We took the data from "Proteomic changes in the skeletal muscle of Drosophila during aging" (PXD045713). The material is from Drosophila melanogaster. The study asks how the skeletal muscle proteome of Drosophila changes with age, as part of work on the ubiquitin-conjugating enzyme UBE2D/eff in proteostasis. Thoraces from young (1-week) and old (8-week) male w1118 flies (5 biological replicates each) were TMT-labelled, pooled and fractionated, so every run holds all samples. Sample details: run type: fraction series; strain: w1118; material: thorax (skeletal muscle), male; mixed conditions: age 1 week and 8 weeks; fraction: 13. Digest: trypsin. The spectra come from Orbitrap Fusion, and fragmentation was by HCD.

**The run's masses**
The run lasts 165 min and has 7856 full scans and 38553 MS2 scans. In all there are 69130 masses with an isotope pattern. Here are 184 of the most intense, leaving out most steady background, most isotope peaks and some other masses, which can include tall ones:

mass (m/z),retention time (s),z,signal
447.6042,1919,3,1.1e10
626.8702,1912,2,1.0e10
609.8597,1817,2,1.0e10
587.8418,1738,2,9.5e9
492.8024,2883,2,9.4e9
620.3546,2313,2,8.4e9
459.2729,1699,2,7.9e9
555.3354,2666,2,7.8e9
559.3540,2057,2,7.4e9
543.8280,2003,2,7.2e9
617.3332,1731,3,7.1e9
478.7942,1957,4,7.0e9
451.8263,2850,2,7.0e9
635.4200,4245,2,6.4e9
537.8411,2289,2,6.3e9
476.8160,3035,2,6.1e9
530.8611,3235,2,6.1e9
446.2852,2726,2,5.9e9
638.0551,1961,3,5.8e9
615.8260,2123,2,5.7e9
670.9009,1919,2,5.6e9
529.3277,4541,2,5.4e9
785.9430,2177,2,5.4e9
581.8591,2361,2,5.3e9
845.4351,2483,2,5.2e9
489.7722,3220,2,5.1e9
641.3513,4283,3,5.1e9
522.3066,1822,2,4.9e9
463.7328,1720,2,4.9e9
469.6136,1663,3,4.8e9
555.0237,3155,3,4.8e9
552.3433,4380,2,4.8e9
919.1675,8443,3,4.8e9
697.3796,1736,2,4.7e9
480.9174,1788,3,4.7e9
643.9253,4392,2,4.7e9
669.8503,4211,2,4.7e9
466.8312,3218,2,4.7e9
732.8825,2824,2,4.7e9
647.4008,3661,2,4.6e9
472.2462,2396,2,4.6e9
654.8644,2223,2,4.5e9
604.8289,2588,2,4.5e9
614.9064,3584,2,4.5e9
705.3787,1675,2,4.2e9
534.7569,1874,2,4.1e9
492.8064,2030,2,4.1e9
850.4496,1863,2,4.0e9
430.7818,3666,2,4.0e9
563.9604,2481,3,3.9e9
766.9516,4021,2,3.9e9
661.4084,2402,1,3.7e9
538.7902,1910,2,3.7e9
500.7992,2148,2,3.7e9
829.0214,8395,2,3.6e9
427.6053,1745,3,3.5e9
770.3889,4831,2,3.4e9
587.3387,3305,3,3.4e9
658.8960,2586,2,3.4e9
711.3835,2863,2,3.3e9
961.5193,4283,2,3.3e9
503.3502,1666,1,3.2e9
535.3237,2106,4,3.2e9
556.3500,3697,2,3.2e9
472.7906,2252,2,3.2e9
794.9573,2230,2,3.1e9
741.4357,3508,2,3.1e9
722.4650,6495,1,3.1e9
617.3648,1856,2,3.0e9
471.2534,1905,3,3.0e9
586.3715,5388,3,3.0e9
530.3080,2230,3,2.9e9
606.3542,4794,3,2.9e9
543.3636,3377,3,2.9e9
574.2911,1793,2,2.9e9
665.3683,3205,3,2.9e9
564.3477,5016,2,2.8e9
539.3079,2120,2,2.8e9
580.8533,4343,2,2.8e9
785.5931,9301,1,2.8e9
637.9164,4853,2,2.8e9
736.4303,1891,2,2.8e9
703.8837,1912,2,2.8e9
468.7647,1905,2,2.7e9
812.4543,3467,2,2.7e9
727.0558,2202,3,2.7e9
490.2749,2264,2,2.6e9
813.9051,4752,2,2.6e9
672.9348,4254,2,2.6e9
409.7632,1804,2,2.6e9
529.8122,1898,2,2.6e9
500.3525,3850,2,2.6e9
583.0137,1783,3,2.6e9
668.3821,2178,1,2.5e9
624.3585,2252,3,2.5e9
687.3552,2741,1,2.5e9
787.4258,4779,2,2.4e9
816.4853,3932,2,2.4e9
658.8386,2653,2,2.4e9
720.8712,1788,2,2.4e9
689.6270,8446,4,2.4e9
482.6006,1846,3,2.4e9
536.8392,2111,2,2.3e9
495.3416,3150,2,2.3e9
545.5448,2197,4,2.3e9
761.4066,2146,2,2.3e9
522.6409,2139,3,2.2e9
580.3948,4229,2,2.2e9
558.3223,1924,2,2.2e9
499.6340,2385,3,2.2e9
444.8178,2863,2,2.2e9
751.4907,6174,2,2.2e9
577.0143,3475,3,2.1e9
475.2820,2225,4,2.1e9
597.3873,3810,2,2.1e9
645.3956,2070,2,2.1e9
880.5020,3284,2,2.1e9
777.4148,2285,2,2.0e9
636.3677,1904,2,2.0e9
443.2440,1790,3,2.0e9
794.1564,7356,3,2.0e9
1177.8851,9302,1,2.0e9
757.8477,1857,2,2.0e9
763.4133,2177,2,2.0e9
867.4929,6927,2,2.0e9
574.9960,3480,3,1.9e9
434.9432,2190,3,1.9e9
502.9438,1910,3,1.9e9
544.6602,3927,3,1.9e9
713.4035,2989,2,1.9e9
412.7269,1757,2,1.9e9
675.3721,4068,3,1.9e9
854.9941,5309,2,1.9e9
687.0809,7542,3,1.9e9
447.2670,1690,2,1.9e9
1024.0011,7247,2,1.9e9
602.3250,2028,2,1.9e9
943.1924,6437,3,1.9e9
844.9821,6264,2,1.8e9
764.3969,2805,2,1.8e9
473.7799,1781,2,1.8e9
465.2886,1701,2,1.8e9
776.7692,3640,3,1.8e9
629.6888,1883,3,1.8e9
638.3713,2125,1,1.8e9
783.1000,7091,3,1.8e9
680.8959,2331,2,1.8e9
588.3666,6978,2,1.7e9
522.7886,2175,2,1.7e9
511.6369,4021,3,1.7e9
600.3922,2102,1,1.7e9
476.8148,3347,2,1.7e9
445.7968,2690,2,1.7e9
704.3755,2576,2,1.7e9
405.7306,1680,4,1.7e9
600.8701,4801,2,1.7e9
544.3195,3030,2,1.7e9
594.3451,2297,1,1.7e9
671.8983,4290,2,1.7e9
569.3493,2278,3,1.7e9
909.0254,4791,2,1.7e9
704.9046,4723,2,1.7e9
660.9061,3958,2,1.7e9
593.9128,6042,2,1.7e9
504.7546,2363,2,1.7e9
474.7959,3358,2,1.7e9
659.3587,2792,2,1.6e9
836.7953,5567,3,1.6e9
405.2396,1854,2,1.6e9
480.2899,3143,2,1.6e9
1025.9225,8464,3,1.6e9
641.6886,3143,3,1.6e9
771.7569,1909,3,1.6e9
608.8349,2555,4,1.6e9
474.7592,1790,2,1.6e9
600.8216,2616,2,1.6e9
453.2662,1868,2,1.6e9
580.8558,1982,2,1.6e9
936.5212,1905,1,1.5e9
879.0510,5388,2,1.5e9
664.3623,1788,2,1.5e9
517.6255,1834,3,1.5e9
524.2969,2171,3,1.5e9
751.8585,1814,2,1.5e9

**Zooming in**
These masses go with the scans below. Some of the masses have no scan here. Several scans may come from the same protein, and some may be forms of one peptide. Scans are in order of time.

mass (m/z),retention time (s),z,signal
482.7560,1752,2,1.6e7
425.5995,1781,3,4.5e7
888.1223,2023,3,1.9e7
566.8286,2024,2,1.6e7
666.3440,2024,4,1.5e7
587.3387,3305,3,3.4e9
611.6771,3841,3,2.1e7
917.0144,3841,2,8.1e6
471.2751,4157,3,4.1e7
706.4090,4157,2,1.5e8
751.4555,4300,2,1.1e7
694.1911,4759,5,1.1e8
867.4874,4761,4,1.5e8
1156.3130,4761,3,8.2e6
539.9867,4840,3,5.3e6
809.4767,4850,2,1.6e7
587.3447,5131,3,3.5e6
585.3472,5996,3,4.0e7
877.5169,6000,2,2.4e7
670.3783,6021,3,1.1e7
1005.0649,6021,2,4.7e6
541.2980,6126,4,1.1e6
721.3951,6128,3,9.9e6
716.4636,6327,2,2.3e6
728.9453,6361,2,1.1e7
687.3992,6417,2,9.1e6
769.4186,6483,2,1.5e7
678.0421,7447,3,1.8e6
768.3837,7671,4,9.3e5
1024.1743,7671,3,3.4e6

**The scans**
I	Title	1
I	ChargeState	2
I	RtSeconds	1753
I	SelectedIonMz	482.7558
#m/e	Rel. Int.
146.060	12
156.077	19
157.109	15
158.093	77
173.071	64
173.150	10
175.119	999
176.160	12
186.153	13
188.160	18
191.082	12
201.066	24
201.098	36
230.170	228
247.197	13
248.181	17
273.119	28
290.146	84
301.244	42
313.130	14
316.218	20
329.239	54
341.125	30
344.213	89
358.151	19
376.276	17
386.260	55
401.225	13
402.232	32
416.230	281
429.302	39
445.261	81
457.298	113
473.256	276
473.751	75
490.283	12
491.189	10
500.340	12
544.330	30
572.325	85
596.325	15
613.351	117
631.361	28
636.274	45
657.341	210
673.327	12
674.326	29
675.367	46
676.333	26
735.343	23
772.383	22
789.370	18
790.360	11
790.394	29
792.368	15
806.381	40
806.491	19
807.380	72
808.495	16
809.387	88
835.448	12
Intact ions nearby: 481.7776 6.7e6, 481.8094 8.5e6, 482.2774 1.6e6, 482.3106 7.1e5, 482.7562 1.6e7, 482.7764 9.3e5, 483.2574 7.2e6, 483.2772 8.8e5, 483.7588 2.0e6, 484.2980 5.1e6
Shortlist: unidentified

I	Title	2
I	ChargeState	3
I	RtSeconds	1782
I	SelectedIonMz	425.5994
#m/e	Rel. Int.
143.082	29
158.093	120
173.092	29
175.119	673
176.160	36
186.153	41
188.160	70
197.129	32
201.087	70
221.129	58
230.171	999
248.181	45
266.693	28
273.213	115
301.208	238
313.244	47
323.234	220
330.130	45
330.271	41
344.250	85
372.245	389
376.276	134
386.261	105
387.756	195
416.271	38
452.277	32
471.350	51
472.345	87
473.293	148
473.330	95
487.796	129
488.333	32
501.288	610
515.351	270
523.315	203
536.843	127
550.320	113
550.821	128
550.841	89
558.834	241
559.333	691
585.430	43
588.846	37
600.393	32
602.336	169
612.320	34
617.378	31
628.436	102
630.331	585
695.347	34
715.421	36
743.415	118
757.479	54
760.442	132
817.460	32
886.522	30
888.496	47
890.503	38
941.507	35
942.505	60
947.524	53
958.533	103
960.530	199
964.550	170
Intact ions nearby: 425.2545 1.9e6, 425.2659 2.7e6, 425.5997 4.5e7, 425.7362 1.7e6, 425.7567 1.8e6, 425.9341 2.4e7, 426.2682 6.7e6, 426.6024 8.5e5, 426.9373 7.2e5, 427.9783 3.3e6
Shortlist:
1) (+229.16)-AEAELRK(+229.16) [low]
2) (+229.16)-AAEELRK(+229.16) [low]
The peaks leave doubt about the order of one residue pair.
Protein: D19B (D19B, O18387), if the peptide is right
Ion assignments (best match):
230.171 → intact tag
266.693 → y2++
273.213 → a1+
301.208 → b1+
323.234 → y3++
330.130 → internal EAE
376.276 → y1+
387.756 → y4++
473.293 → a3+
487.796 → y6++
501.288 → b3+
515.351 → y2-NH3+
602.336 → a4+
612.320 → b4-H2O+
628.436 → y3-NH3+
630.331 → b4+
715.421 → a5+
743.415 → b5+
757.479 → y4-NH3+

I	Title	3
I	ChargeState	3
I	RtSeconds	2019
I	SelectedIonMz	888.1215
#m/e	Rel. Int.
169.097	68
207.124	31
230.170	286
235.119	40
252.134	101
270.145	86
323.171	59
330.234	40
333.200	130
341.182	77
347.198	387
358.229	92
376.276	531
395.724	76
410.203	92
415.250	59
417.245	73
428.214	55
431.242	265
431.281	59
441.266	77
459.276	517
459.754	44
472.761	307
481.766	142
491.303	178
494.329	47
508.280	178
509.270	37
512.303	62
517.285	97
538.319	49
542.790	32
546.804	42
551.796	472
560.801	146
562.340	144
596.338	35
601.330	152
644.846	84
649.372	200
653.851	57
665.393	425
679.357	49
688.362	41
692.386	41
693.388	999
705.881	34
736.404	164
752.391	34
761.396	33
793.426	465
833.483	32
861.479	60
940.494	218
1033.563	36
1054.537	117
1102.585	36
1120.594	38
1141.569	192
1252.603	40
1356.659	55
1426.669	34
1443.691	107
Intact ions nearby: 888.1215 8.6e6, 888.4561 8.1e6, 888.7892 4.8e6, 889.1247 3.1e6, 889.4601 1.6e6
Shortlist:
1) (+229.16)-GATPHPATASVSSQSNFGSSADK(+229.16) [high]
Protein: diacylglycerol cholinephosphotransferase (bbc-RB, U3GRY8)
Ion assignments:
169.097 → internal PA
207.124 → internal PH-CO
230.170 → intact tag
235.119 → internal PH
252.134 → internal ATP-H2O
270.145 → internal ATP
330.234 → a2+
341.182 → internal PATA
347.198 → b5++
358.229 → b2+
376.276 → y1+
395.724 → b6++
428.214 → internal PATAS
431.242 → b7++
431.281 → a3+
441.266 → b3-H2O+
459.276 → b3+
472.761 → b8-H2O++
481.766 → b8++
491.303 → y2+
508.280 → b9-H2O++
517.285 → b9++
538.319 → b4-H2O+
551.796 → b10-H2O++
560.801 → b10++
562.340 → y3+
601.330 → b11-H2O++
644.846 → b12-H2O++
649.372 → y4+
653.851 → b12++
665.393 → a5+
688.362 → b13-H2O++
693.388 → b5+
736.404 → y5+
752.391 → b14-H2O++
761.396 → b14++
793.426 → y6+
833.483 → a7+
861.479 → b7+
940.494 → y7+
1033.563 → b9+
1054.537 → y8+
1102.585 → b10-H2O+
1120.594 → b10+
1141.569 → y9+
1252.603 → y10-NH3+
1356.659 → y11+
1426.669 → y12-NH3+
1443.691 → y12+

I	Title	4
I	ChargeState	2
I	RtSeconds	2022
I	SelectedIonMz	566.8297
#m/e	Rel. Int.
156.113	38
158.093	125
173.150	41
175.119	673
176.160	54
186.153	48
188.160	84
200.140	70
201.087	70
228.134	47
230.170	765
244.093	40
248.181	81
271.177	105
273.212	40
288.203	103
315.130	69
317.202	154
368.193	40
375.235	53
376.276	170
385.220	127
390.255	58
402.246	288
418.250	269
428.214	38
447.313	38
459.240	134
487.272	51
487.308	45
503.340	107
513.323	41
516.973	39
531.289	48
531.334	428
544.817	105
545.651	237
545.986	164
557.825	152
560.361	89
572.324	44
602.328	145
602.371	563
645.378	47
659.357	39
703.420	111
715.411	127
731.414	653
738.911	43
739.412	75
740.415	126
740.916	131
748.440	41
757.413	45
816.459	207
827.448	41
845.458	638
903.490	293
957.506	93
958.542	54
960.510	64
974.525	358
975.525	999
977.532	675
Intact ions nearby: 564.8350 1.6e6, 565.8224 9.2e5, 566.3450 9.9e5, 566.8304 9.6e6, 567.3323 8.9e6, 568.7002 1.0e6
Shortlist:
1) (+229.16)-STIAENIR [high]
Protein: Neurexin-4 (Nrx-IV, Q94887)
Ion assignments:
158.093 → y1-NH3+
175.119 → y1+
200.140 → internal NI-CO
201.087 → internal AE
228.134 → internal NI
230.170 → intact tag
244.093 → internal EN
271.177 → y2-NH3+
288.203 → y2+
315.130 → internal AEN
317.202 → b1+
385.220 → y3-NH3+
390.255 → a2+
402.246 → y3+
418.250 → b2+
428.214 → internal IAEN
503.340 → a3+
513.323 → b3-H2O+
531.289 → y4+
531.334 → b3+
557.825 → prec-H2O++
602.328 → y5+
602.371 → b4+
703.420 → a5+
715.411 → y6+
731.414 → b5+
816.459 → y7+
827.448 → b6-H2O+
845.458 → b6+
958.542 → b7+

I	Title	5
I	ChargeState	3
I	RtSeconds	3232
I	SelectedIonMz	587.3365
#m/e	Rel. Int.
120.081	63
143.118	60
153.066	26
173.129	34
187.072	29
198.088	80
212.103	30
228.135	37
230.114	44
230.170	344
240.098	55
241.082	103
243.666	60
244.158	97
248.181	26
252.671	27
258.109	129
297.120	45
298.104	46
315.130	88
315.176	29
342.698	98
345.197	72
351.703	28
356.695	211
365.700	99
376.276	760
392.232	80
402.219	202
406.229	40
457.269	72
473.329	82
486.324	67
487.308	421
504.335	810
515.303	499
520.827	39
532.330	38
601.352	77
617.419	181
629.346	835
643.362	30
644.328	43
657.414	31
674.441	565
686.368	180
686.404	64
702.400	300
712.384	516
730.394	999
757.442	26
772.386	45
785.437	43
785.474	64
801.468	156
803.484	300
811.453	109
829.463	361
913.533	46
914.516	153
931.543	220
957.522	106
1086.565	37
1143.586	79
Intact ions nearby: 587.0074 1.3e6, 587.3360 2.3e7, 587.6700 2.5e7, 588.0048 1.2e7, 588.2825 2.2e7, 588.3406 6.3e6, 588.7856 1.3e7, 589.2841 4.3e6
Shortlist:
1) (+229.16)-DGLNTVQEGLQK(+229.16) [high]
Protein: Neuropeptide-like 2 (Nplp2, Q9VU58)
Ion assignments:
187.072 → internal EG
228.135 → internal LN
230.114 → internal QE-CO
230.170 → intact tag
240.098 → internal QE-H2O
244.158 → y2-NH3++
252.671 → y2++
258.109 → internal QE
297.120 → internal QEG-H2O
315.130 → internal QEG
345.197 → b1+
376.276 → y1+
402.219 → b2+
457.269 → y6-H2O++
486.324 → y2-H2O+
487.308 → a3+
504.335 → y2+
515.303 → b3+
601.352 → a4+
617.419 → y3+
629.346 → b4+
657.414 → y4-NH3+
674.441 → y4+
702.400 → a5+
712.384 → b5-H2O+
730.394 → b5+
785.474 → y5-H2O+
801.468 → a6+
803.484 → y5+
811.453 → b6-H2O+
829.463 → b6+
913.533 → y6-H2O+
914.516 → y6-NH3+
931.543 → y6+
957.522 → b7+
1086.565 → b8+
1143.586 → b9+

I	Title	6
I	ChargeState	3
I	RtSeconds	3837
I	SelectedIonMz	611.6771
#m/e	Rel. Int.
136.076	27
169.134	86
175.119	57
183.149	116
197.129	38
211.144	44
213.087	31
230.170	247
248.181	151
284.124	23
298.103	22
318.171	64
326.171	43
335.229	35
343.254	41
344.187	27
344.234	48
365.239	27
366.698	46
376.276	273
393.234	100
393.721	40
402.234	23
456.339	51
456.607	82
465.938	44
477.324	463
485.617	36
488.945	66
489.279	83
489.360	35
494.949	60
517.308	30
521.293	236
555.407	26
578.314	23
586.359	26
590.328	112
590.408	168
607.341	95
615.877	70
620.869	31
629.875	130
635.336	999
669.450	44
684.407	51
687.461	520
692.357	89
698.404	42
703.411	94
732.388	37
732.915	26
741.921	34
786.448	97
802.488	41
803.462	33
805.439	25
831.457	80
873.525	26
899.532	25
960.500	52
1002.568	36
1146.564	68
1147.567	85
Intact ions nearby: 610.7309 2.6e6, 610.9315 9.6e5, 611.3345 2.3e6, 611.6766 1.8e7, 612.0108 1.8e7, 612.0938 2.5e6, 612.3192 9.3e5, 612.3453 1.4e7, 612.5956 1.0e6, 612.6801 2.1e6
Shortlist:
1) (+229.16)-YQNPVEADPLTK(+229.16) [high]
Protein: LD34211p (Ykt6, Q9W3M8)
Ion assignments:
136.076 → immonium Y
169.134 → internal PV-CO
183.149 → internal PL-CO
197.129 → internal PV
211.144 → internal PL
213.087 → internal DP
230.170 → intact tag
284.124 → internal ADP
326.171 → internal PVE
335.229 → y4-H2O++
344.234 → y4++
365.239 → a1+
376.276 → y1+
393.234 → b1+
477.324 → y2+
521.293 → b2+
590.408 → y3+
607.341 → a3+
635.336 → b3+
669.450 → y4-H2O+
687.461 → y4+
732.388 → b4+
802.488 → y5+
803.462 → a5+
831.457 → b5+
873.525 → y6+
960.500 → b6+
1002.568 → y7+
1146.564 → b8+
1147.567 → b8+ iso1

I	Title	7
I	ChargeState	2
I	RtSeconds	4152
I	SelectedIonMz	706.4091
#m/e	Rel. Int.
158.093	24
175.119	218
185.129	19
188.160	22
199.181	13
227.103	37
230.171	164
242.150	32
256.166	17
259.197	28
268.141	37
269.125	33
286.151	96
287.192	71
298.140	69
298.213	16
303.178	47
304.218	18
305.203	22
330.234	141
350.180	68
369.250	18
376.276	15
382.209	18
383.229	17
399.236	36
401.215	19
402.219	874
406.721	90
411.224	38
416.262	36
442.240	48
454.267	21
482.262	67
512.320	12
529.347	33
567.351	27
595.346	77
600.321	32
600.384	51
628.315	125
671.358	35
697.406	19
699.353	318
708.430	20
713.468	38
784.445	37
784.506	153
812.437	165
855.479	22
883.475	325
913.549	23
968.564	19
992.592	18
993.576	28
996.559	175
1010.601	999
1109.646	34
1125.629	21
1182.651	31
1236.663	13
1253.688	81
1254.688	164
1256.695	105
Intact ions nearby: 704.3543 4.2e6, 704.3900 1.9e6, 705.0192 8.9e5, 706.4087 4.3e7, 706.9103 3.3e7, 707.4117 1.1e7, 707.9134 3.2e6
Shortlist:
1) (+229.16)-GDPEALALIQR [high]
Protein: Vacuolar protein sorting-associated protein 29 (Vps29, Q9VPX5)
Ion assignments:
158.093 → y1-NH3+
175.119 → y1+
185.129 → internal AL
227.103 → internal PE
230.171 → intact tag
242.150 → internal IQ
256.166 → internal ALA
259.197 → a1+
286.151 → y2-NH3+
287.192 → b1+
298.140 → internal PEA
298.213 → internal LAL
303.178 → y2+
369.250 → internal ALAL
399.236 → y3-NH3+
402.219 → b2+
411.224 → internal PEAL
416.262 → y3+
482.262 → internal PEALA
512.320 → y4-NH3+
529.347 → y4+
595.346 → internal PEALAL
600.321 → a4+
600.384 → y5+
628.315 → b4+
671.358 → a5+
697.406 → prec-H2O++
699.353 → b5+
713.468 → y6+
784.445 → a6+
784.506 → y7+
812.437 → b6+
855.479 → a7+
883.475 → b7+
913.549 → y8+
968.564 → a8+
992.592 → y9-H2O+
993.576 → y9-NH3+
996.559 → b8+
1010.601 → y9+
1109.646 → b9+
1125.629 → y10+

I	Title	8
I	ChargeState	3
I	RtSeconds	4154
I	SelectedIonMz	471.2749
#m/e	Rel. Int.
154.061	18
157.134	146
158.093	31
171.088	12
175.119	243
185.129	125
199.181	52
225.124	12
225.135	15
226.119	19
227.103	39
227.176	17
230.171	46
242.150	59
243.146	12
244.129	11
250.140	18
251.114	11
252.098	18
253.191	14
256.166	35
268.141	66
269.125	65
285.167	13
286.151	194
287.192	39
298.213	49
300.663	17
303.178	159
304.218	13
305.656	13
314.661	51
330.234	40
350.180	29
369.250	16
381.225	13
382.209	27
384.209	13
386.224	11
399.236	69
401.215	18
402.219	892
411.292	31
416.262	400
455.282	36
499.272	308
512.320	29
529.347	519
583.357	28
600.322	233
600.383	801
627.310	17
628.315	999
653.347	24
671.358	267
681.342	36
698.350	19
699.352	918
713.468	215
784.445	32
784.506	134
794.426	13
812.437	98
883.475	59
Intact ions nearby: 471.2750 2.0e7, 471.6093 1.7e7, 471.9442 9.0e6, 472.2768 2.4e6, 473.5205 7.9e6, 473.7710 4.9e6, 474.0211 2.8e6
The same neutral mass as scan 7, at another charge and at about the same time. Shared peaks include scan 7's b7+, y1+, y2+, y3+, y4+, y5+, y6+ and y7+.
Shortlist:
1) (+229.16)-GDPEALALIQR [high]
Protein: Vacuolar protein sorting-associated protein 29 (Vps29, Q9VPX5)
Ion assignments:
157.134 → internal AL-CO
158.093 → y1-NH3+
175.119 → y1+
185.129 → internal AL
199.181 → internal LI-CO
227.103 → internal PE
227.176 → internal LI
230.171 → intact tag
242.150 → internal IQ
256.166 → internal ALA
285.167 → y2-H2O+
286.151 → y2-NH3+
287.192 → b1+
298.213 → internal LAL
303.178 → y2+
369.250 → internal ALAL
384.209 → b2-H2O+
399.236 → y3-NH3+
402.219 → b2+
416.262 → y3+
499.272 → b3+
512.320 → y4-NH3+
529.347 → y4+
583.357 → y5-NH3+
600.322 → a4+
600.383 → y5+
628.315 → b4+
671.358 → a5+
681.342 → b5-H2O+
699.352 → b5+
713.468 → y6+
784.445 → a6+
784.506 → y7+
794.426 → b6-H2O+
812.437 → b6+
883.475 → b7+

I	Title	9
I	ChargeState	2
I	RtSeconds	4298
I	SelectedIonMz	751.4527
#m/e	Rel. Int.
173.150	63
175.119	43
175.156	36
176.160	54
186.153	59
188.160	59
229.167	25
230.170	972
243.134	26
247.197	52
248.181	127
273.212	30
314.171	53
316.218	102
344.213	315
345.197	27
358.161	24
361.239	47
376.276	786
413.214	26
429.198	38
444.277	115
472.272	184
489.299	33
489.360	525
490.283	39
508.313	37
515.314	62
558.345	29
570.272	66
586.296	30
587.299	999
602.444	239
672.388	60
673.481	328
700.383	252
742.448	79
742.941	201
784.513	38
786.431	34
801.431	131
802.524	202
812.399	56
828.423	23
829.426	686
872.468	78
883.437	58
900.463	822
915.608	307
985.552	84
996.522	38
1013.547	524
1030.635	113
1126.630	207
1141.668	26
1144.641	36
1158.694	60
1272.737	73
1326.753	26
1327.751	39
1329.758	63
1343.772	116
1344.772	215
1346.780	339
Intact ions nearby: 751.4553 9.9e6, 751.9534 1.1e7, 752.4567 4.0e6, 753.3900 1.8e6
Shortlist:
1) (+229.16)-NQDLEAIIK(+229.16) [high]
Protein: DUF753 domain-containing protein (Dmel\CG13492, Q8MLU9)
Ion assignments:
230.170 → intact tag
243.134 → internal LE
314.171 → internal LEA
316.218 → a1+
344.213 → b1+
358.161 → internal DLE
376.276 → y1+
429.198 → internal DLEA
444.277 → a2+
472.272 → b2+
489.360 → y2+
570.272 → b3-NH3+
587.299 → b3+
602.444 → y3+
672.388 → a4+
673.481 → y4+
700.383 → b4+
742.448 → prec-H2O++
742.941 → prec-NH3++
784.513 → y5-H2O+
801.431 → a5+
802.524 → y5+
812.399 → b5-NH3+
829.426 → b5+
872.468 → a6+
883.437 → b6-NH3+
900.463 → b6+
915.608 → y6+
985.552 → a7+
996.522 → b7-NH3+
1013.547 → b7+
1030.635 → y7+
1126.630 → b8+
1141.668 → y8-NH3+
1158.694 → y8+

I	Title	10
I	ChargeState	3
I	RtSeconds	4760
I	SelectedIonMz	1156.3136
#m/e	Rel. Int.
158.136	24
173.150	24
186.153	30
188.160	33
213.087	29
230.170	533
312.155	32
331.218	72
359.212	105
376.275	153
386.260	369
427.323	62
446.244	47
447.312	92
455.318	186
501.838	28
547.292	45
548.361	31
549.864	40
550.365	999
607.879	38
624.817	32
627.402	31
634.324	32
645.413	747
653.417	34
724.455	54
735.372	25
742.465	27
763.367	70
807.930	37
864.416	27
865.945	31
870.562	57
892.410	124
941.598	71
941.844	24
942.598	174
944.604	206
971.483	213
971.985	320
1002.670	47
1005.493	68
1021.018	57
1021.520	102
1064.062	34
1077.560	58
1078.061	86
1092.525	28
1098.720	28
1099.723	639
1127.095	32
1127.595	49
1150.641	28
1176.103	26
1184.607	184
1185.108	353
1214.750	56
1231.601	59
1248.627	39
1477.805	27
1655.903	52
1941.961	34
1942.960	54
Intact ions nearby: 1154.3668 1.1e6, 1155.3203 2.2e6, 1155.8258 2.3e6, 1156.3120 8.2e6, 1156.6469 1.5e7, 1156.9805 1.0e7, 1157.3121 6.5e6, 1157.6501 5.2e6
Shortlist:
1) (+229.16)-ESTSEELSRPSPISPDVLVDPK(+229.16)PTAK(+229.16) [high]
Protein: GH07049p (Dmel\CG6409, Q9VTC3)
Ion assignments:
213.087 → internal PD
230.170 → intact tag
312.155 → internal PDV
331.218 → a1+
359.212 → b1+
376.275 → y1+
427.323 → internal PK(+229.16)-CO
446.244 → b2+
447.312 → y2+
455.318 → internal PK(+229.16)
501.838 → y5++
547.292 → b3+
548.361 → y3+
550.365 → y6++
607.879 → y7++
624.817 → b9++
627.402 → y4-H2O+
634.324 → b4+
645.413 → y4+
653.417 → internal PK(+229.16)PT
724.455 → internal PK(+229.16)PTA
735.372 → a5+
763.367 → b5+
864.416 → a6+
892.410 → b6+
971.483 → b16++
971.985 → b16++ iso1
1002.670 → y5+
1005.493 → b7+
1021.018 → b17++
1021.520 → b17++ iso1
1077.560 → b18++
1078.061 → b18++ iso1
1092.525 → b8+
1099.723 → y6+
1127.095 → b19++
1127.595 → b19++ iso1
1150.641 → prec-NH3+++
1176.103 → b20-NH3++
1184.607 → b20++
1185.108 → b20++ iso1
1214.750 → y7+
1231.601 → b9-NH3+
1248.627 → b9+
1941.961 → b16+
1942.960 → b16+ iso1

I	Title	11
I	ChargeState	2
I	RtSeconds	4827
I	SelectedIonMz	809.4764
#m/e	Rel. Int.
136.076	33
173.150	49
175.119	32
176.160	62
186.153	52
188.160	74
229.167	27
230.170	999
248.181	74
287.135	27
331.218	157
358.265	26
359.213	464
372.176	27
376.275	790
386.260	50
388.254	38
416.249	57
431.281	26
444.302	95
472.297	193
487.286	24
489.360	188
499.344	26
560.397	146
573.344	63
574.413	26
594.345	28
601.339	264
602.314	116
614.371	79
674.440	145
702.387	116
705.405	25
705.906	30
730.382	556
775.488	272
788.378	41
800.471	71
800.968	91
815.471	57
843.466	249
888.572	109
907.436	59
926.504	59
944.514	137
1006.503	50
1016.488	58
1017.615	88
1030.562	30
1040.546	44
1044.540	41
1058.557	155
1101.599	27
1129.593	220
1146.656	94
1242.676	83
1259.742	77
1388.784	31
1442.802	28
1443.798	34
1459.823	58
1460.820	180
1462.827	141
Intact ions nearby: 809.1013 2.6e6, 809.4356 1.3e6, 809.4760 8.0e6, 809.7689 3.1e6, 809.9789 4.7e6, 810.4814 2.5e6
Shortlist:
1) (+229.16)-EIEEITNAIK(+229.16) [high]
Protein: Enoyl-CoA hydratase domain-containing protein 3, mitochondrial (Dmel\CG6984, Q7K1C3)
Ion assignments:
230.170 → intact tag
287.135 → internal TNA
331.218 → a1+
358.265 → y1-H2O+
359.213 → b1+
372.176 → internal IEE
376.275 → y1+
444.302 → a2+
472.297 → b2+
489.360 → y2+
560.397 → y3+
573.344 → a3+
601.339 → b3+
674.440 → y4+
702.387 → a4+
730.382 → b4+
775.488 → y5+
800.471 → prec-H2O++
800.968 → prec-NH3++
815.471 → a5+
843.466 → b5+
888.572 → y6+
926.504 → b6-H2O+
944.514 → b6+
1017.615 → y7+
1030.562 → a7+
1040.546 → b7-H2O+
1058.557 → b7+
1101.599 → a8+
1129.593 → b8+
1146.656 → y8+
1242.676 → b9+
1259.742 → y9+

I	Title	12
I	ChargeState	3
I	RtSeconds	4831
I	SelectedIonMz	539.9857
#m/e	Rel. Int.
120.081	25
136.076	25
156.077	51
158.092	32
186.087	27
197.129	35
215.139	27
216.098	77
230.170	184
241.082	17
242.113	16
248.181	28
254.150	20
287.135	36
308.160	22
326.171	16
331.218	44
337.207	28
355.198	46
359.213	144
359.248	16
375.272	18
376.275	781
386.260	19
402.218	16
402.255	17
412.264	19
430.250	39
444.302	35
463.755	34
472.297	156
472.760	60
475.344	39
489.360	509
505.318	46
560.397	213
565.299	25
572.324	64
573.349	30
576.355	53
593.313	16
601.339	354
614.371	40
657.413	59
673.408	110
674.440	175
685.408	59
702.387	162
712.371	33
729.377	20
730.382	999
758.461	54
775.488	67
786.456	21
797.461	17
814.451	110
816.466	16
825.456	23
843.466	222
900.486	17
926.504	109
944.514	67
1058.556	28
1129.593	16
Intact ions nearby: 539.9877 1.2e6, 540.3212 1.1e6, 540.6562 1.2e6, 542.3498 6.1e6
Same neutral mass as scan 11, at another charge and at about the same time. Recurring here: scan 11's b6+, b7+, b8+, y1+, y2+, y3+, y4+ and y5+.
Shortlist:
1) (+229.16)-EIEEITNAIK(+229.16) [high]
Protein: Enoyl-CoA hydratase domain-containing protein 3, mitochondrial (Dmel\CG6984, Q7K1C3)
Ion assignments:
158.092 → internal NA-CO
186.087 → internal NA
197.129 → internal IT-H2O
215.139 → internal IT
216.098 → internal TN
230.170 → intact tag
287.135 → internal TNA
331.218 → a1+
359.213 → b1+
359.248 → y1-NH3+
376.275 → y1+
444.302 → a2+
472.297 → b2+
489.360 → y2+
560.397 → y3+
573.349 → a3+
601.339 → b3+
657.413 → y4-NH3+
674.440 → y4+
702.387 → a4+
712.371 → b4-H2O+
730.382 → b4+
758.461 → y5-NH3+
775.488 → y5+
825.456 → b5-H2O+
843.466 → b5+
926.504 → b6-H2O+
944.514 → b6+
1058.556 → b7+
1129.593 → b8+

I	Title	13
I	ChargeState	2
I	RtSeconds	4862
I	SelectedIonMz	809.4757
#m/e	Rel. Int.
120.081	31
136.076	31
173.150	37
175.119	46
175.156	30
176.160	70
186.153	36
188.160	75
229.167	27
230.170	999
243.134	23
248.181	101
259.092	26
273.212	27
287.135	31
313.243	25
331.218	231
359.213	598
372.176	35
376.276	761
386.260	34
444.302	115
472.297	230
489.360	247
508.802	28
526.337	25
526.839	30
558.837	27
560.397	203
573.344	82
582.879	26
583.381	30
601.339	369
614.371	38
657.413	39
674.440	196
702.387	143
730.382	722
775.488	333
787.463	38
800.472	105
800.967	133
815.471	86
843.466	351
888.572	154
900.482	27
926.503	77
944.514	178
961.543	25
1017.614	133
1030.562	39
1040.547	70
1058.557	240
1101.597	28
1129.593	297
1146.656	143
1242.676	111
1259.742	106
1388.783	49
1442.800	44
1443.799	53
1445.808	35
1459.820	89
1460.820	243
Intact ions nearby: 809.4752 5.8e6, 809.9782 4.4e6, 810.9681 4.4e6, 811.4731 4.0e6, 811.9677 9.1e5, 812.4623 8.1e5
Same precursor as scan 11. Shared peaks include scan 11's y2+, y3+, y4+, y5+, y6+, y7+, y8+ and y9+.
Shortlist:
1) (+229.16)-EIEEITNAIK(+229.16) [high]
Protein: Enoyl-CoA hydratase domain-containing protein 3, mitochondrial (Dmel\CG6984, Q7K1C3)
Ion assignments:
230.170 → intact tag
243.134 → internal IE
259.092 → internal EE
287.135 → internal TNA
331.218 → a1+
359.213 → b1+
372.176 → internal IEE
376.276 → y1+
444.302 → a2+
472.297 → b2+
489.360 → y2+
560.397 → y3+
573.344 → a3+
601.339 → b3+
657.413 → y4-NH3+
674.440 → y4+
702.387 → a4+
730.382 → b4+
775.488 → y5+
800.472 → prec-H2O++
800.967 → prec-NH3++
815.471 → a5+
843.466 → b5+
888.572 → y6+
926.503 → b6-H2O+
944.514 → b6+
1017.614 → y7+
1030.562 → a7+
1040.547 → b7-H2O+
1058.557 → b7+
1101.597 → a8+
1129.593 → b8+
1146.656 → y8+
1242.676 → b9+
1259.742 → y9+

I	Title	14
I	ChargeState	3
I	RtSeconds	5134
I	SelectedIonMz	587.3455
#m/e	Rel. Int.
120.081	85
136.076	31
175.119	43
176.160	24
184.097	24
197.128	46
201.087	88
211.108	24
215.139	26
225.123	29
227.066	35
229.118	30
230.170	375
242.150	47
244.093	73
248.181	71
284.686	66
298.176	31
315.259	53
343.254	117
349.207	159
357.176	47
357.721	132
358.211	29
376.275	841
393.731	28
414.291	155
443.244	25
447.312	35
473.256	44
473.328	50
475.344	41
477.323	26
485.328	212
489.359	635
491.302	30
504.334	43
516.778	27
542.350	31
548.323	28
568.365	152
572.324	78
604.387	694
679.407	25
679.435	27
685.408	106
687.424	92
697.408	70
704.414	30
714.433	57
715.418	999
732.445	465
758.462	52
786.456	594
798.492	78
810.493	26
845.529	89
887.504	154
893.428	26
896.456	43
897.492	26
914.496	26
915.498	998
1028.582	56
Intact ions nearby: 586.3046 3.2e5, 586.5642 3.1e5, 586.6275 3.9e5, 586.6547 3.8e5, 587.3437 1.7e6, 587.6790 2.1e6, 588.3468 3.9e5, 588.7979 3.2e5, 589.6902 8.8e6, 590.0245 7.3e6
Shortlist:
1) (+229.16)-LAATEAEIQDLK(+229.16) [high]
Protein: ATP-dependent RNA helicase (cg5800, Q9VX34)
Ion assignments:
201.087 → internal EA
229.118 → internal DL
230.170 → intact tag
242.150 → internal IQ
244.093 → internal QD
315.259 → a1+
343.254 → b1+
357.176 → internal IQD
357.721 → y4-H2O++
358.211 → y4-NH3++
376.275 → y1+
414.291 → b2+
485.328 → b3+
489.359 → y2+
568.365 → b4-H2O+
604.387 → y3+
687.424 → a5+
697.408 → b5-H2O+
714.433 → y4-H2O+
715.418 → b5+
732.445 → y4+
758.462 → a6+
786.456 → b6+
845.529 → y5+
887.504 → a7+
897.492 → b7-H2O+
915.498 → b7+
1028.582 → b8+

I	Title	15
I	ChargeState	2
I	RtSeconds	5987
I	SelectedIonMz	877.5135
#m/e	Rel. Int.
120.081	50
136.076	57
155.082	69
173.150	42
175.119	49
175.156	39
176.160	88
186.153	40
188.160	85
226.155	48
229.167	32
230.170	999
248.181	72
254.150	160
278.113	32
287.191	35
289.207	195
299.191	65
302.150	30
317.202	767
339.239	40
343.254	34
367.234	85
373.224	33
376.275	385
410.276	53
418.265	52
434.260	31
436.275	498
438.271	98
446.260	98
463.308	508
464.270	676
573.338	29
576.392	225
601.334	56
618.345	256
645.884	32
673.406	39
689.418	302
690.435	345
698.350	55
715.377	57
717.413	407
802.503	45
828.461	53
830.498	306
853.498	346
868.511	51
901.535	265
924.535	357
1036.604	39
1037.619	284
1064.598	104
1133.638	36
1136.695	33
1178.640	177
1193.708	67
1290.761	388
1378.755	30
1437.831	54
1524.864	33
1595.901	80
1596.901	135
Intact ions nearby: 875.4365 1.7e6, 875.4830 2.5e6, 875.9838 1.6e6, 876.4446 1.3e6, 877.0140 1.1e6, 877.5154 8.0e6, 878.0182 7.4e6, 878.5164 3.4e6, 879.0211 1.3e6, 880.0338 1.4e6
Shortlist:
1) (+229.16)-SFPGVLAYNISK(+229.16) [high]
Protein: RH24570p (CG2907, Q8IGG7)
Ion assignments:
120.081 → immonium F
136.076 → immonium Y
155.082 → internal PG
230.170 → intact tag
254.150 → internal PGV
278.113 → internal YN
289.207 → a1+
302.150 → internal FPG
317.202 → b1+
367.234 → internal PGVL
376.275 → y1+
436.275 → a2+
438.271 → internal PGVLA
446.260 → b2-H2O+
463.308 → y2+
464.270 → b2+
576.392 → y3+
601.334 → internal PGVLAY
618.345 → b4+
645.884 → y10++
673.406 → y4-NH3+
689.418 → a5+
690.435 → y4+
717.413 → b5+
802.503 → a6+
830.498 → b6+
853.498 → y5+
868.511 → prec-H2O++
901.535 → b7+
924.535 → y6+
1036.604 → a8+
1037.619 → y7+
1064.598 → b8+
1136.695 → y8+
1178.640 → b9+
1193.708 → y9+
1290.761 → y10+
1378.755 → b11+
1437.831 → y11+

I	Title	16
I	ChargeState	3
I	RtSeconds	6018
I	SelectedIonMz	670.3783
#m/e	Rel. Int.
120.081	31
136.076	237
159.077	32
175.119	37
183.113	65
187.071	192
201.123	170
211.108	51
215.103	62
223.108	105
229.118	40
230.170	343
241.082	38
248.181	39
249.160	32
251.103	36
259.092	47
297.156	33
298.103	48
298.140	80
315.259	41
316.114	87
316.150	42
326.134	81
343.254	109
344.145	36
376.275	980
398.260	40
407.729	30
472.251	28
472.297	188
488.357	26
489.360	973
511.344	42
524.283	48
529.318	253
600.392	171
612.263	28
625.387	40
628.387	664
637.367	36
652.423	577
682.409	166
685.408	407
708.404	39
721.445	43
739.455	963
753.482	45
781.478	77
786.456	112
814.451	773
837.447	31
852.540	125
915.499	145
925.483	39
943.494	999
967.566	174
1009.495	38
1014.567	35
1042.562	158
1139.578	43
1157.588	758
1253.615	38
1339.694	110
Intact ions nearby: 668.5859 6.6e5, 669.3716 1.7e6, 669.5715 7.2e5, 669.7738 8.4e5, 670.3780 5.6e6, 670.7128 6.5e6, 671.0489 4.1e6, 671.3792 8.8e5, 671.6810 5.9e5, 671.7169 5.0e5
Shortlist:
1) (+229.16)-LEGVGEEVDISYLK(+229.16) [high]
Protein: LD23875p (Dmel\CG10565, Q9VP77)
Ion assignments:
136.076 → immonium Y
159.077 → internal EG-CO
183.113 → internal IS-H2O
187.071 → internal EG
201.123 → internal IS
211.108 → internal EV-H2O
215.103 → internal VD
223.108 → internal SY-CO
229.118 → internal EV
230.170 → intact tag
241.082 → internal EE-H2O
251.103 → internal SY
259.092 → internal EE
298.103 → internal GEE-H2O
298.140 → internal DIS-H2O
315.259 → a1+
316.114 → internal GEE
316.150 → internal DIS
326.134 → internal EVD-H2O
343.254 → b1+
344.145 → internal EVD
376.275 → y1+
472.297 → b2+
489.360 → y2+
529.318 → b3+
600.392 → a4+
628.387 → b4+
652.423 → y3+
685.408 → b5+
721.445 → y4-H2O+
739.455 → y4+
786.456 → a6+
814.451 → b6+
852.540 → y5+
915.499 → a7+
925.483 → b7-H2O+
943.494 → b7+
967.566 → y6+
1014.567 → a8+
1042.562 → b8+
1139.578 → b9-H2O+
1157.588 → b9+
1339.694 → b11-H2O+

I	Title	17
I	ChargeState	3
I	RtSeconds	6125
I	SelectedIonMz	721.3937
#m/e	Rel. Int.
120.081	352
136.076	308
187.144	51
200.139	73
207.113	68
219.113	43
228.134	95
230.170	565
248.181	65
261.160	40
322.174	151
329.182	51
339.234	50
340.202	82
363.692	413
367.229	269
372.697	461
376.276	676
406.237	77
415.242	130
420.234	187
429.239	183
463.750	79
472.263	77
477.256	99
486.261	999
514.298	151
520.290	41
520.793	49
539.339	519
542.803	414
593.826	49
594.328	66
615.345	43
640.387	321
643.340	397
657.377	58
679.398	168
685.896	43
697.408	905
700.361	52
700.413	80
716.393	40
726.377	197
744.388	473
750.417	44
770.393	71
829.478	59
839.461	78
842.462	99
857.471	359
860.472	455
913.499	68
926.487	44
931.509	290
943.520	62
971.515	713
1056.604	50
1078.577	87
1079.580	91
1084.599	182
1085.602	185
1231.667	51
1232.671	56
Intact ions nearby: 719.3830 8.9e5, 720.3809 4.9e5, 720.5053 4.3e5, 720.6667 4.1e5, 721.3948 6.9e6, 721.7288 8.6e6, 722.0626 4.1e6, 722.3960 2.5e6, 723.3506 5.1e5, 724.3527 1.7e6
Shortlist:
1) (+229.16)-HFETLNLFAYGTYK(+229.16) [high]
Protein: COP9 signalosome complex subunit 7 (CSN7, Q9V4S8)
Ion assignments:
120.081 → immonium F
136.076 → immonium Y
200.139 → internal LN-CO
219.113 → internal FA
228.134 → internal LN
230.170 → intact tag
261.160 → internal LF
322.174 → b3++
329.182 → internal TLN
339.234 → a1+
340.202 → y4-H2O++
363.692 → b4-H2O++
367.229 → b1+
372.697 → b4++
376.276 → y1+
420.234 → b5-H2O++
429.239 → b5++
477.256 → b6-H2O++
486.261 → b6++
514.298 → b2+
539.339 → y2+
542.803 → b7++
615.345 → a3+
640.387 → y3+
643.340 → b3+
679.398 → y4-H2O+
697.408 → y4+
716.393 → a4+
726.377 → b4-H2O+
744.388 → b4+
829.478 → a5+
839.461 → b5-H2O+
842.462 → y5-H2O+
857.471 → b5+
860.472 → y5+
913.499 → y6-H2O+
931.509 → y6+
943.520 → a6+
971.515 → b6+
1056.604 → a7+
1078.577 → y7+
1079.580 → y7+ iso1
1084.599 → b7+
1085.602 → b7+ iso1
1231.667 → b8+
1232.671 → b8+ iso1

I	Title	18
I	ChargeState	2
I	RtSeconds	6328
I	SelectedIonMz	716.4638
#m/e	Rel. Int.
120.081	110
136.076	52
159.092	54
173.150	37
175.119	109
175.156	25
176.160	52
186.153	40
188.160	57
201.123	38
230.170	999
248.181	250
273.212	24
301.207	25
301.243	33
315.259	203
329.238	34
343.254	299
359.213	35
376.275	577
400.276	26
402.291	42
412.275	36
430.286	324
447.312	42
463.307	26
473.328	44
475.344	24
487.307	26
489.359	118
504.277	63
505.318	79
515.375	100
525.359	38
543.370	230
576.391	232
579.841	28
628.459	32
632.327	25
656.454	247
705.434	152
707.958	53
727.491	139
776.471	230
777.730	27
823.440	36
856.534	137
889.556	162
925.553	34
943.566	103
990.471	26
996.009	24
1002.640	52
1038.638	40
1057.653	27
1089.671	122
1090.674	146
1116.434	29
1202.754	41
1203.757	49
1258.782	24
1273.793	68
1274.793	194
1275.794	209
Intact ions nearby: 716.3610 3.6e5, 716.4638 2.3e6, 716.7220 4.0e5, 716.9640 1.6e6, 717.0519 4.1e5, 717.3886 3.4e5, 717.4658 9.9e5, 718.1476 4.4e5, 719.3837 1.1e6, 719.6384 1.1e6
Shortlist:
1) (+229.16)-LSILAESIK(+229.16) [high]
Protein: Transcription elongation factor B polypeptide 3 (EloA, Q9VCP0)
Ion assignments:
201.123 → internal SI
230.170 → intact tag
315.259 → a1+
343.254 → b1+
376.275 → y1+
402.291 → a2+
412.275 → b2-H2O+
430.286 → b2+
489.359 → y2+
515.375 → a3+
525.359 → b3-H2O+
543.370 → b3+
576.391 → y3+
628.459 → a4+
656.454 → b4+
705.434 → y4+
727.491 → b5+
776.471 → y5+
856.534 → b6+
889.556 → y6+
925.553 → b7-H2O+
943.566 → b7+
1002.640 → y7+
1038.638 → b8-H2O+
1089.671 → y8+
1090.674 → y8+ iso1

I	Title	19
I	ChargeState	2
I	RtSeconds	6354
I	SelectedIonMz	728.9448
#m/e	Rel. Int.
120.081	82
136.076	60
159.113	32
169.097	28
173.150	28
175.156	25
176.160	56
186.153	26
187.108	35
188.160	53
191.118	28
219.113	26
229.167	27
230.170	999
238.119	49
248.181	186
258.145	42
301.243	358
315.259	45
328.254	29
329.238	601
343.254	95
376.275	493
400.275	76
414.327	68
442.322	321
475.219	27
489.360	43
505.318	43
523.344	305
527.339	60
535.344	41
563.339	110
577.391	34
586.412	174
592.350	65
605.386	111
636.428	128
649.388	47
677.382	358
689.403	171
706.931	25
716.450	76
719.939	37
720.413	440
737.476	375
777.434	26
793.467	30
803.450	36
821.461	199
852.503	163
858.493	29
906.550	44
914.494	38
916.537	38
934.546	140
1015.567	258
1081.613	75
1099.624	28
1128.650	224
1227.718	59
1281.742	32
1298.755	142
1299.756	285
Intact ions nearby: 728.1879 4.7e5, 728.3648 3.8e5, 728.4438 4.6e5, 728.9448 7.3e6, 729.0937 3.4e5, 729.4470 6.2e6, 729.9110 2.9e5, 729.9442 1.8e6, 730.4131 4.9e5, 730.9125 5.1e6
Shortlist:
1) (+229.16)-IYVDTIFK(+229.16) [very low]
2) (+229.16)-IVYTDIFK(+229.16) [very low]
3) (+229.16)-IYVTDIFK(+229.16) [very low]
The peaks leave doubt about the order of one residue pair.
Ion assignments (best match):
120.081 → immonium F
136.076 → immonium Y
230.170 → intact tag
315.259 → a1+
343.254 → b1+
376.275 → y1+
523.344 → y2+
577.391 → a3+
605.386 → b3+
636.428 → y3+
719.939 → prec-H2O++
720.413 → b4+
737.476 → y4+
793.467 → a5+
803.450 → b5-H2O+
821.461 → b5+
852.503 → y5+
906.550 → a6+
916.537 → b6-H2O+
934.546 → b6+
1081.613 → b7+

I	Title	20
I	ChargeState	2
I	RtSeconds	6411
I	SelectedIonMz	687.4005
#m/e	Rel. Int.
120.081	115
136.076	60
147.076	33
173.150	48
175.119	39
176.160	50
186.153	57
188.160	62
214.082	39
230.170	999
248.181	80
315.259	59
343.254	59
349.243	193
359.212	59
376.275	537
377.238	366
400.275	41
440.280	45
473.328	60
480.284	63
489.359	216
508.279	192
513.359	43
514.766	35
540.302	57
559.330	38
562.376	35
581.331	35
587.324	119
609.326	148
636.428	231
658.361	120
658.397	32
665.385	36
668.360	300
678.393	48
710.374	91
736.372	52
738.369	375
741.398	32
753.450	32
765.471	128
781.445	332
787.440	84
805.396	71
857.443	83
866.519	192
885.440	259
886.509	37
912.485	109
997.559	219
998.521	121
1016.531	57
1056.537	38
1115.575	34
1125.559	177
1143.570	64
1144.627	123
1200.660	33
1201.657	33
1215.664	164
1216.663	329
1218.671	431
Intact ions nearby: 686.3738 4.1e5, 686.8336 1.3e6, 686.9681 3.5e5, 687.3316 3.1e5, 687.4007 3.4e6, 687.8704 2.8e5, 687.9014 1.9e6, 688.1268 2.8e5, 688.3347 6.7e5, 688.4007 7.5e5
Shortlist:
1) (+229.16)-FMTEFLK(+229.16) [high]
Protein: IP12480p (CG9259, Q4V4W6)
Ion assignments:
120.081 → immonium F
230.170 → intact tag
349.243 → a1+
376.275 → y1+
377.238 → b1+
480.284 → a2+
489.359 → y2+
508.279 → b2+
581.331 → a3+
609.326 → b3+
636.428 → y3+
678.393 → prec-H2O++
710.374 → a4+
738.369 → b4+
765.471 → y4+
857.443 → a5+
866.519 → y5+
885.440 → b5+
997.559 → y6+
998.521 → b6+

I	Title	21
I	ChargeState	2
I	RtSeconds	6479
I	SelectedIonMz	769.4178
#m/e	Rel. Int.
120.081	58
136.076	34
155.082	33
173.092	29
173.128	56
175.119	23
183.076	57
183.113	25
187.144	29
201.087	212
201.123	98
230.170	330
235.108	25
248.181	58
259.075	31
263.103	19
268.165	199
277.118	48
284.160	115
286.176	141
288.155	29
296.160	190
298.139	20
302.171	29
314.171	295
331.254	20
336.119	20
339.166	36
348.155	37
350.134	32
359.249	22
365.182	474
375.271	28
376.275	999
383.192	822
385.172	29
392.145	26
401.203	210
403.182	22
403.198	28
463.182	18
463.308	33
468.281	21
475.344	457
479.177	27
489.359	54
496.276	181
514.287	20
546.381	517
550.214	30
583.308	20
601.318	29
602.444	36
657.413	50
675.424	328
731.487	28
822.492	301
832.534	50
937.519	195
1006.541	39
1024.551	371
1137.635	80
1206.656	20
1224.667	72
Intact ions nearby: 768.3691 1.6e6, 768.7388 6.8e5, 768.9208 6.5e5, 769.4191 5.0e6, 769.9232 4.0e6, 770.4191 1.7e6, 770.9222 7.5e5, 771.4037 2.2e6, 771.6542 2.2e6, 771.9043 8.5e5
Shortlist:
1) (+42.01)-GTLSLSDFEAVK(+229.16) [high]
Protein: LD30049p (LD30049, Q9W047)
Ion assignments:
120.081 → immonium F
173.092 → a2+
173.128 → internal LS-CO
183.076 → b2-H2O+
183.113 → internal LS-H2O
201.087 → b2+
201.123 → internal LS
230.170 → intact tag
235.108 → internal DF-CO
263.103 → internal DF
277.118 → internal FE
284.160 → internal TLS-H2O
286.176 → a3+
288.155 → internal SLS
296.160 → b3-H2O+
302.171 → internal TLS
314.171 → b3+
348.155 → internal FEA
350.134 → internal SDF
359.249 → y1-NH3+
376.275 → y1+
383.192 → b4-H2O+
392.145 → internal DFE
401.203 → b4+
403.182 → internal SLSD
463.182 → internal DFEA
475.344 → y2+
479.177 → internal SDFE
496.276 → b5-H2O+
514.287 → b5+
546.381 → y3+
583.308 → b6-H2O+
601.318 → b6+
657.413 → y4-H2O+
675.424 → y4+
822.492 → y5+
937.519 → y6+
1006.541 → y7-H2O+
1024.551 → y7+
1137.635 → y8+
1206.656 → y9-H2O+
1224.667 → y9+

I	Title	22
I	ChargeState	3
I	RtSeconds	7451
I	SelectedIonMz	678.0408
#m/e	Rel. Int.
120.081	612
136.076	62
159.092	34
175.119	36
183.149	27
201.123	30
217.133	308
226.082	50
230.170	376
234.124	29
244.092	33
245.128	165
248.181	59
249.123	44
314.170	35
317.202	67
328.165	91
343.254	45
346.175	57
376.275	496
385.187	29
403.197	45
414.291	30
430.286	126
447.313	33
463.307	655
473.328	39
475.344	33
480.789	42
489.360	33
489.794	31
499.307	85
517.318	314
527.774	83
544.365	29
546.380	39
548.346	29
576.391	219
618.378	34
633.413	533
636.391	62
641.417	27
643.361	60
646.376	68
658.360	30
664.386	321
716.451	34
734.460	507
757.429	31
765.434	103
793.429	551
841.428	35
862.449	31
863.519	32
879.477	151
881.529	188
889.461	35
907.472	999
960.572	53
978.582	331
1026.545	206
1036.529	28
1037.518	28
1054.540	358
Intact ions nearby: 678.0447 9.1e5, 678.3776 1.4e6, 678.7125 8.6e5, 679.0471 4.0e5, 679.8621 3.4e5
Shortlist:
1) (+229.16)-SLSFENFPFTGLSK(+229.16) [high]
Protein: Alkaline phosphatase (Alp5, Q9VDG4)
Ion assignments:
120.081 → immonium F
201.123 → internal LS
217.133 → internal FP-CO
226.082 → internal EN-H2O
230.170 → intact tag
244.092 → internal EN
245.128 → internal FP
249.123 → internal FT
317.202 → b1+
328.165 → internal PFT-H2O
346.175 → internal PFT
376.275 → y1+
403.197 → internal PFTG
430.286 → b2+
463.307 → y2+
480.789 → y7-H2O++
489.794 → y7++
499.307 → b3-H2O+
517.318 → b3+
576.391 → y3+
633.413 → y4+
636.391 → a4+
646.376 → b4-H2O+
664.386 → b4+
716.451 → y5-H2O+
734.460 → y5+
765.434 → a5+
793.429 → b5+
863.519 → y6-H2O+
879.477 → a6+
881.529 → y6+
889.461 → b6-H2O+
907.472 → b6+
960.572 → y7-H2O+
978.582 → y7+
1026.545 → a7+
1036.529 → b7-H2O+
1037.518 → b7-NH3+
1054.540 → b7+

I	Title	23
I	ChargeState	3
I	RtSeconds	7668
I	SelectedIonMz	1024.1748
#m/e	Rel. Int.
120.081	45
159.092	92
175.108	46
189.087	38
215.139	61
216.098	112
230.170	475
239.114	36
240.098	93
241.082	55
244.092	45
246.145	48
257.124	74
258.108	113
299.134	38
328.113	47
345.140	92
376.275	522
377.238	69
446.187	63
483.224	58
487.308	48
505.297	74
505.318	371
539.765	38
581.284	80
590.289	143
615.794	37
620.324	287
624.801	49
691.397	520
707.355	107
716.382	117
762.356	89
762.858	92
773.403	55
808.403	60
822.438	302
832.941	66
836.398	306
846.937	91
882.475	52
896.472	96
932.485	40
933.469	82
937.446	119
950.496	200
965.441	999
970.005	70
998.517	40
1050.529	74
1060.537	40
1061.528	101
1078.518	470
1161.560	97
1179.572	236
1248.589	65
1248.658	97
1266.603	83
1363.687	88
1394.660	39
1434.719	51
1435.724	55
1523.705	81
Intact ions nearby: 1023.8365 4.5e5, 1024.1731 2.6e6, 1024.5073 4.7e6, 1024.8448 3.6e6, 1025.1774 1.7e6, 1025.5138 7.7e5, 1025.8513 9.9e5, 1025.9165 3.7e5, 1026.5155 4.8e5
Shortlist:
1) (+229.16)-FQDSEEITSQELADGIQQMWEK(+229.16) [high]
Protein: Putative GPI-anchor transamidase (PIG-K, Q8T4E1)
Ion assignments:
120.081 → immonium F
159.092 → immonium W
189.087 → internal TS
215.139 → internal IT
216.098 → internal SQ
230.170 → intact tag
240.098 → internal QE-H2O
244.092 → internal QD
257.124 → internal QQ
258.108 → internal QE
345.140 → internal SQE
376.275 → y1+
377.238 → b1+
446.187 → internal QMW
487.308 → y2-H2O+
505.297 → b2+
505.318 → y2+
620.324 → b3+
691.397 → y3+
707.355 → b4+
808.403 → a5+
822.438 → y4+
836.398 → b5+
932.485 → y5-H2O+
933.469 → y5-NH3+
937.446 → a6+
950.496 → y5+
965.441 → b6+
1050.529 → a7+
1060.537 → y6-H2O+
1061.528 → y6-NH3+
1078.518 → b7+
1161.560 → b8-H2O+
1179.572 → b8+
1248.589 → b9-H2O+
1248.658 → y8+
1266.603 → b9+
1363.687 → y9+
1394.660 → b10+
1434.719 → y10+
1435.724 → y10+ iso1
1523.705 → b11+

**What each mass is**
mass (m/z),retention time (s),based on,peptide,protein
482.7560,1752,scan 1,no label,-
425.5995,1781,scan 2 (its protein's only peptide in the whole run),(+229.16)-AEAELRK(+229.16) (uncertain),"D19B, if the peptide is right (rests on one peptide)"
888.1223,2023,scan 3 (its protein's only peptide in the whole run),(+229.16)-GATPHPATASVSSQSNFGSSADK(+229.16),bbc-RB (rests on one peptide)
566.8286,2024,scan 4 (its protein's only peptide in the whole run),(+229.16)-STIAENIR,Nrx-IV (rests on one peptide)
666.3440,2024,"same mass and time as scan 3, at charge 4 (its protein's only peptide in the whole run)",(+229.16)-GATPHPATASVSSQSNFGSSADK(+229.16),bbc-RB (rests on one peptide)
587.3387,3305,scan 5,(+229.16)-DGLNTVQEGLQK(+229.16),Nplp2
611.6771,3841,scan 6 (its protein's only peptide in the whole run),(+229.16)-YQNPVEADPLTK(+229.16),Ykt6 (rests on one peptide)
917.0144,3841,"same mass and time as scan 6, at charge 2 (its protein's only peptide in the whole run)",(+229.16)-YQNPVEADPLTK(+229.16),Ykt6 (rests on one peptide)
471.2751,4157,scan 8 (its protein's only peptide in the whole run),(+229.16)-GDPEALALIQR,Vps29 (rests on one peptide)
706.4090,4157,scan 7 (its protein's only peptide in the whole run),(+229.16)-GDPEALALIQR,Vps29 (rests on one peptide)
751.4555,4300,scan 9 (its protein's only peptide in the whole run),(+229.16)-NQDLEAIIK(+229.16),DUF753 domain-containing protein (Q8MLU9) (rests on one peptide)
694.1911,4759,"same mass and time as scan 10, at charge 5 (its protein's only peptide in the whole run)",(+229.16)-ESTSEELSRPSPISPDVLVDPK(+229.16)PTAK(+229.16),GH07049p (Q9VTC3) (rests on one peptide)
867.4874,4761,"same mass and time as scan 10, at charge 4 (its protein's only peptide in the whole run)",(+229.16)-ESTSEELSRPSPISPDVLVDPK(+229.16)PTAK(+229.16),GH07049p (Q9VTC3) (rests on one peptide)
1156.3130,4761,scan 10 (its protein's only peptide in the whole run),(+229.16)-ESTSEELSRPSPISPDVLVDPK(+229.16)PTAK(+229.16),GH07049p (Q9VTC3) (rests on one peptide)
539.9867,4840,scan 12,(+229.16)-EIEEITNAIK(+229.16),"Enoyl-CoA hydratase domain-containing protein 3, mitochondrial (Q7K1C3)"
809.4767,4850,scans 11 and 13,(+229.16)-EIEEITNAIK(+229.16),"Enoyl-CoA hydratase domain-containing protein 3, mitochondrial (Q7K1C3)"
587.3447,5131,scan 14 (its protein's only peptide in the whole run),(+229.16)-LAATEAEIQDLK(+229.16),ATP-dependent RNA helicase (Q9VX34) (rests on one peptide)
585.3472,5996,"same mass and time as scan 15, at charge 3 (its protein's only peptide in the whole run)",(+229.16)-SFPGVLAYNISK(+229.16),RH24570p (Q8IGG7) (rests on one peptide)
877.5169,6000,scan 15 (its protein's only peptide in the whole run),(+229.16)-SFPGVLAYNISK(+229.16),RH24570p (Q8IGG7) (rests on one peptide)
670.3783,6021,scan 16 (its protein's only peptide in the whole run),(+229.16)-LEGVGEEVDISYLK(+229.16),LD23875p (Q9VP77) (rests on one peptide)
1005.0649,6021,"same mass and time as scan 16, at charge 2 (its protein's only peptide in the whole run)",(+229.16)-LEGVGEEVDISYLK(+229.16),LD23875p (Q9VP77) (rests on one peptide)
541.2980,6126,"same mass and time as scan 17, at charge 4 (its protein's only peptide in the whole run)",(+229.16)-HFETLNLFAYGTYK(+229.16),CSN7 (rests on one peptide)
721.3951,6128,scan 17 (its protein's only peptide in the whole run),(+229.16)-HFETLNLFAYGTYK(+229.16),CSN7 (rests on one peptide)
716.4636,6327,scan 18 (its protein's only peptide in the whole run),(+229.16)-LSILAESIK(+229.16),EloA (rests on one peptide)
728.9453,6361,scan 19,(+229.16)-IYVDTIFK(+229.16) (only a guess),-
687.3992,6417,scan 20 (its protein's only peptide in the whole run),(+229.16)-FMTEFLK(+229.16),IP12480p (Q4V4W6) (rests on one peptide)
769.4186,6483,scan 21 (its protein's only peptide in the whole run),(+42.01)-GTLSLSDFEAVK(+229.16),LD30049p (Q9W047) (rests on one peptide)
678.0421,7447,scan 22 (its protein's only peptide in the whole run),(+229.16)-SLSFENFPFTGLSK(+229.16),Alp5 (rests on one peptide)
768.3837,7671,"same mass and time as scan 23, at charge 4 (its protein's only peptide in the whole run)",(+229.16)-FQDSEEITSQELADGIQQMWEK(+229.16),PIG-K (rests on one peptide)
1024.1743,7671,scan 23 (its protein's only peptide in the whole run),(+229.16)-FQDSEEITSQELADGIQQMWEK(+229.16),PIG-K (rests on one peptide)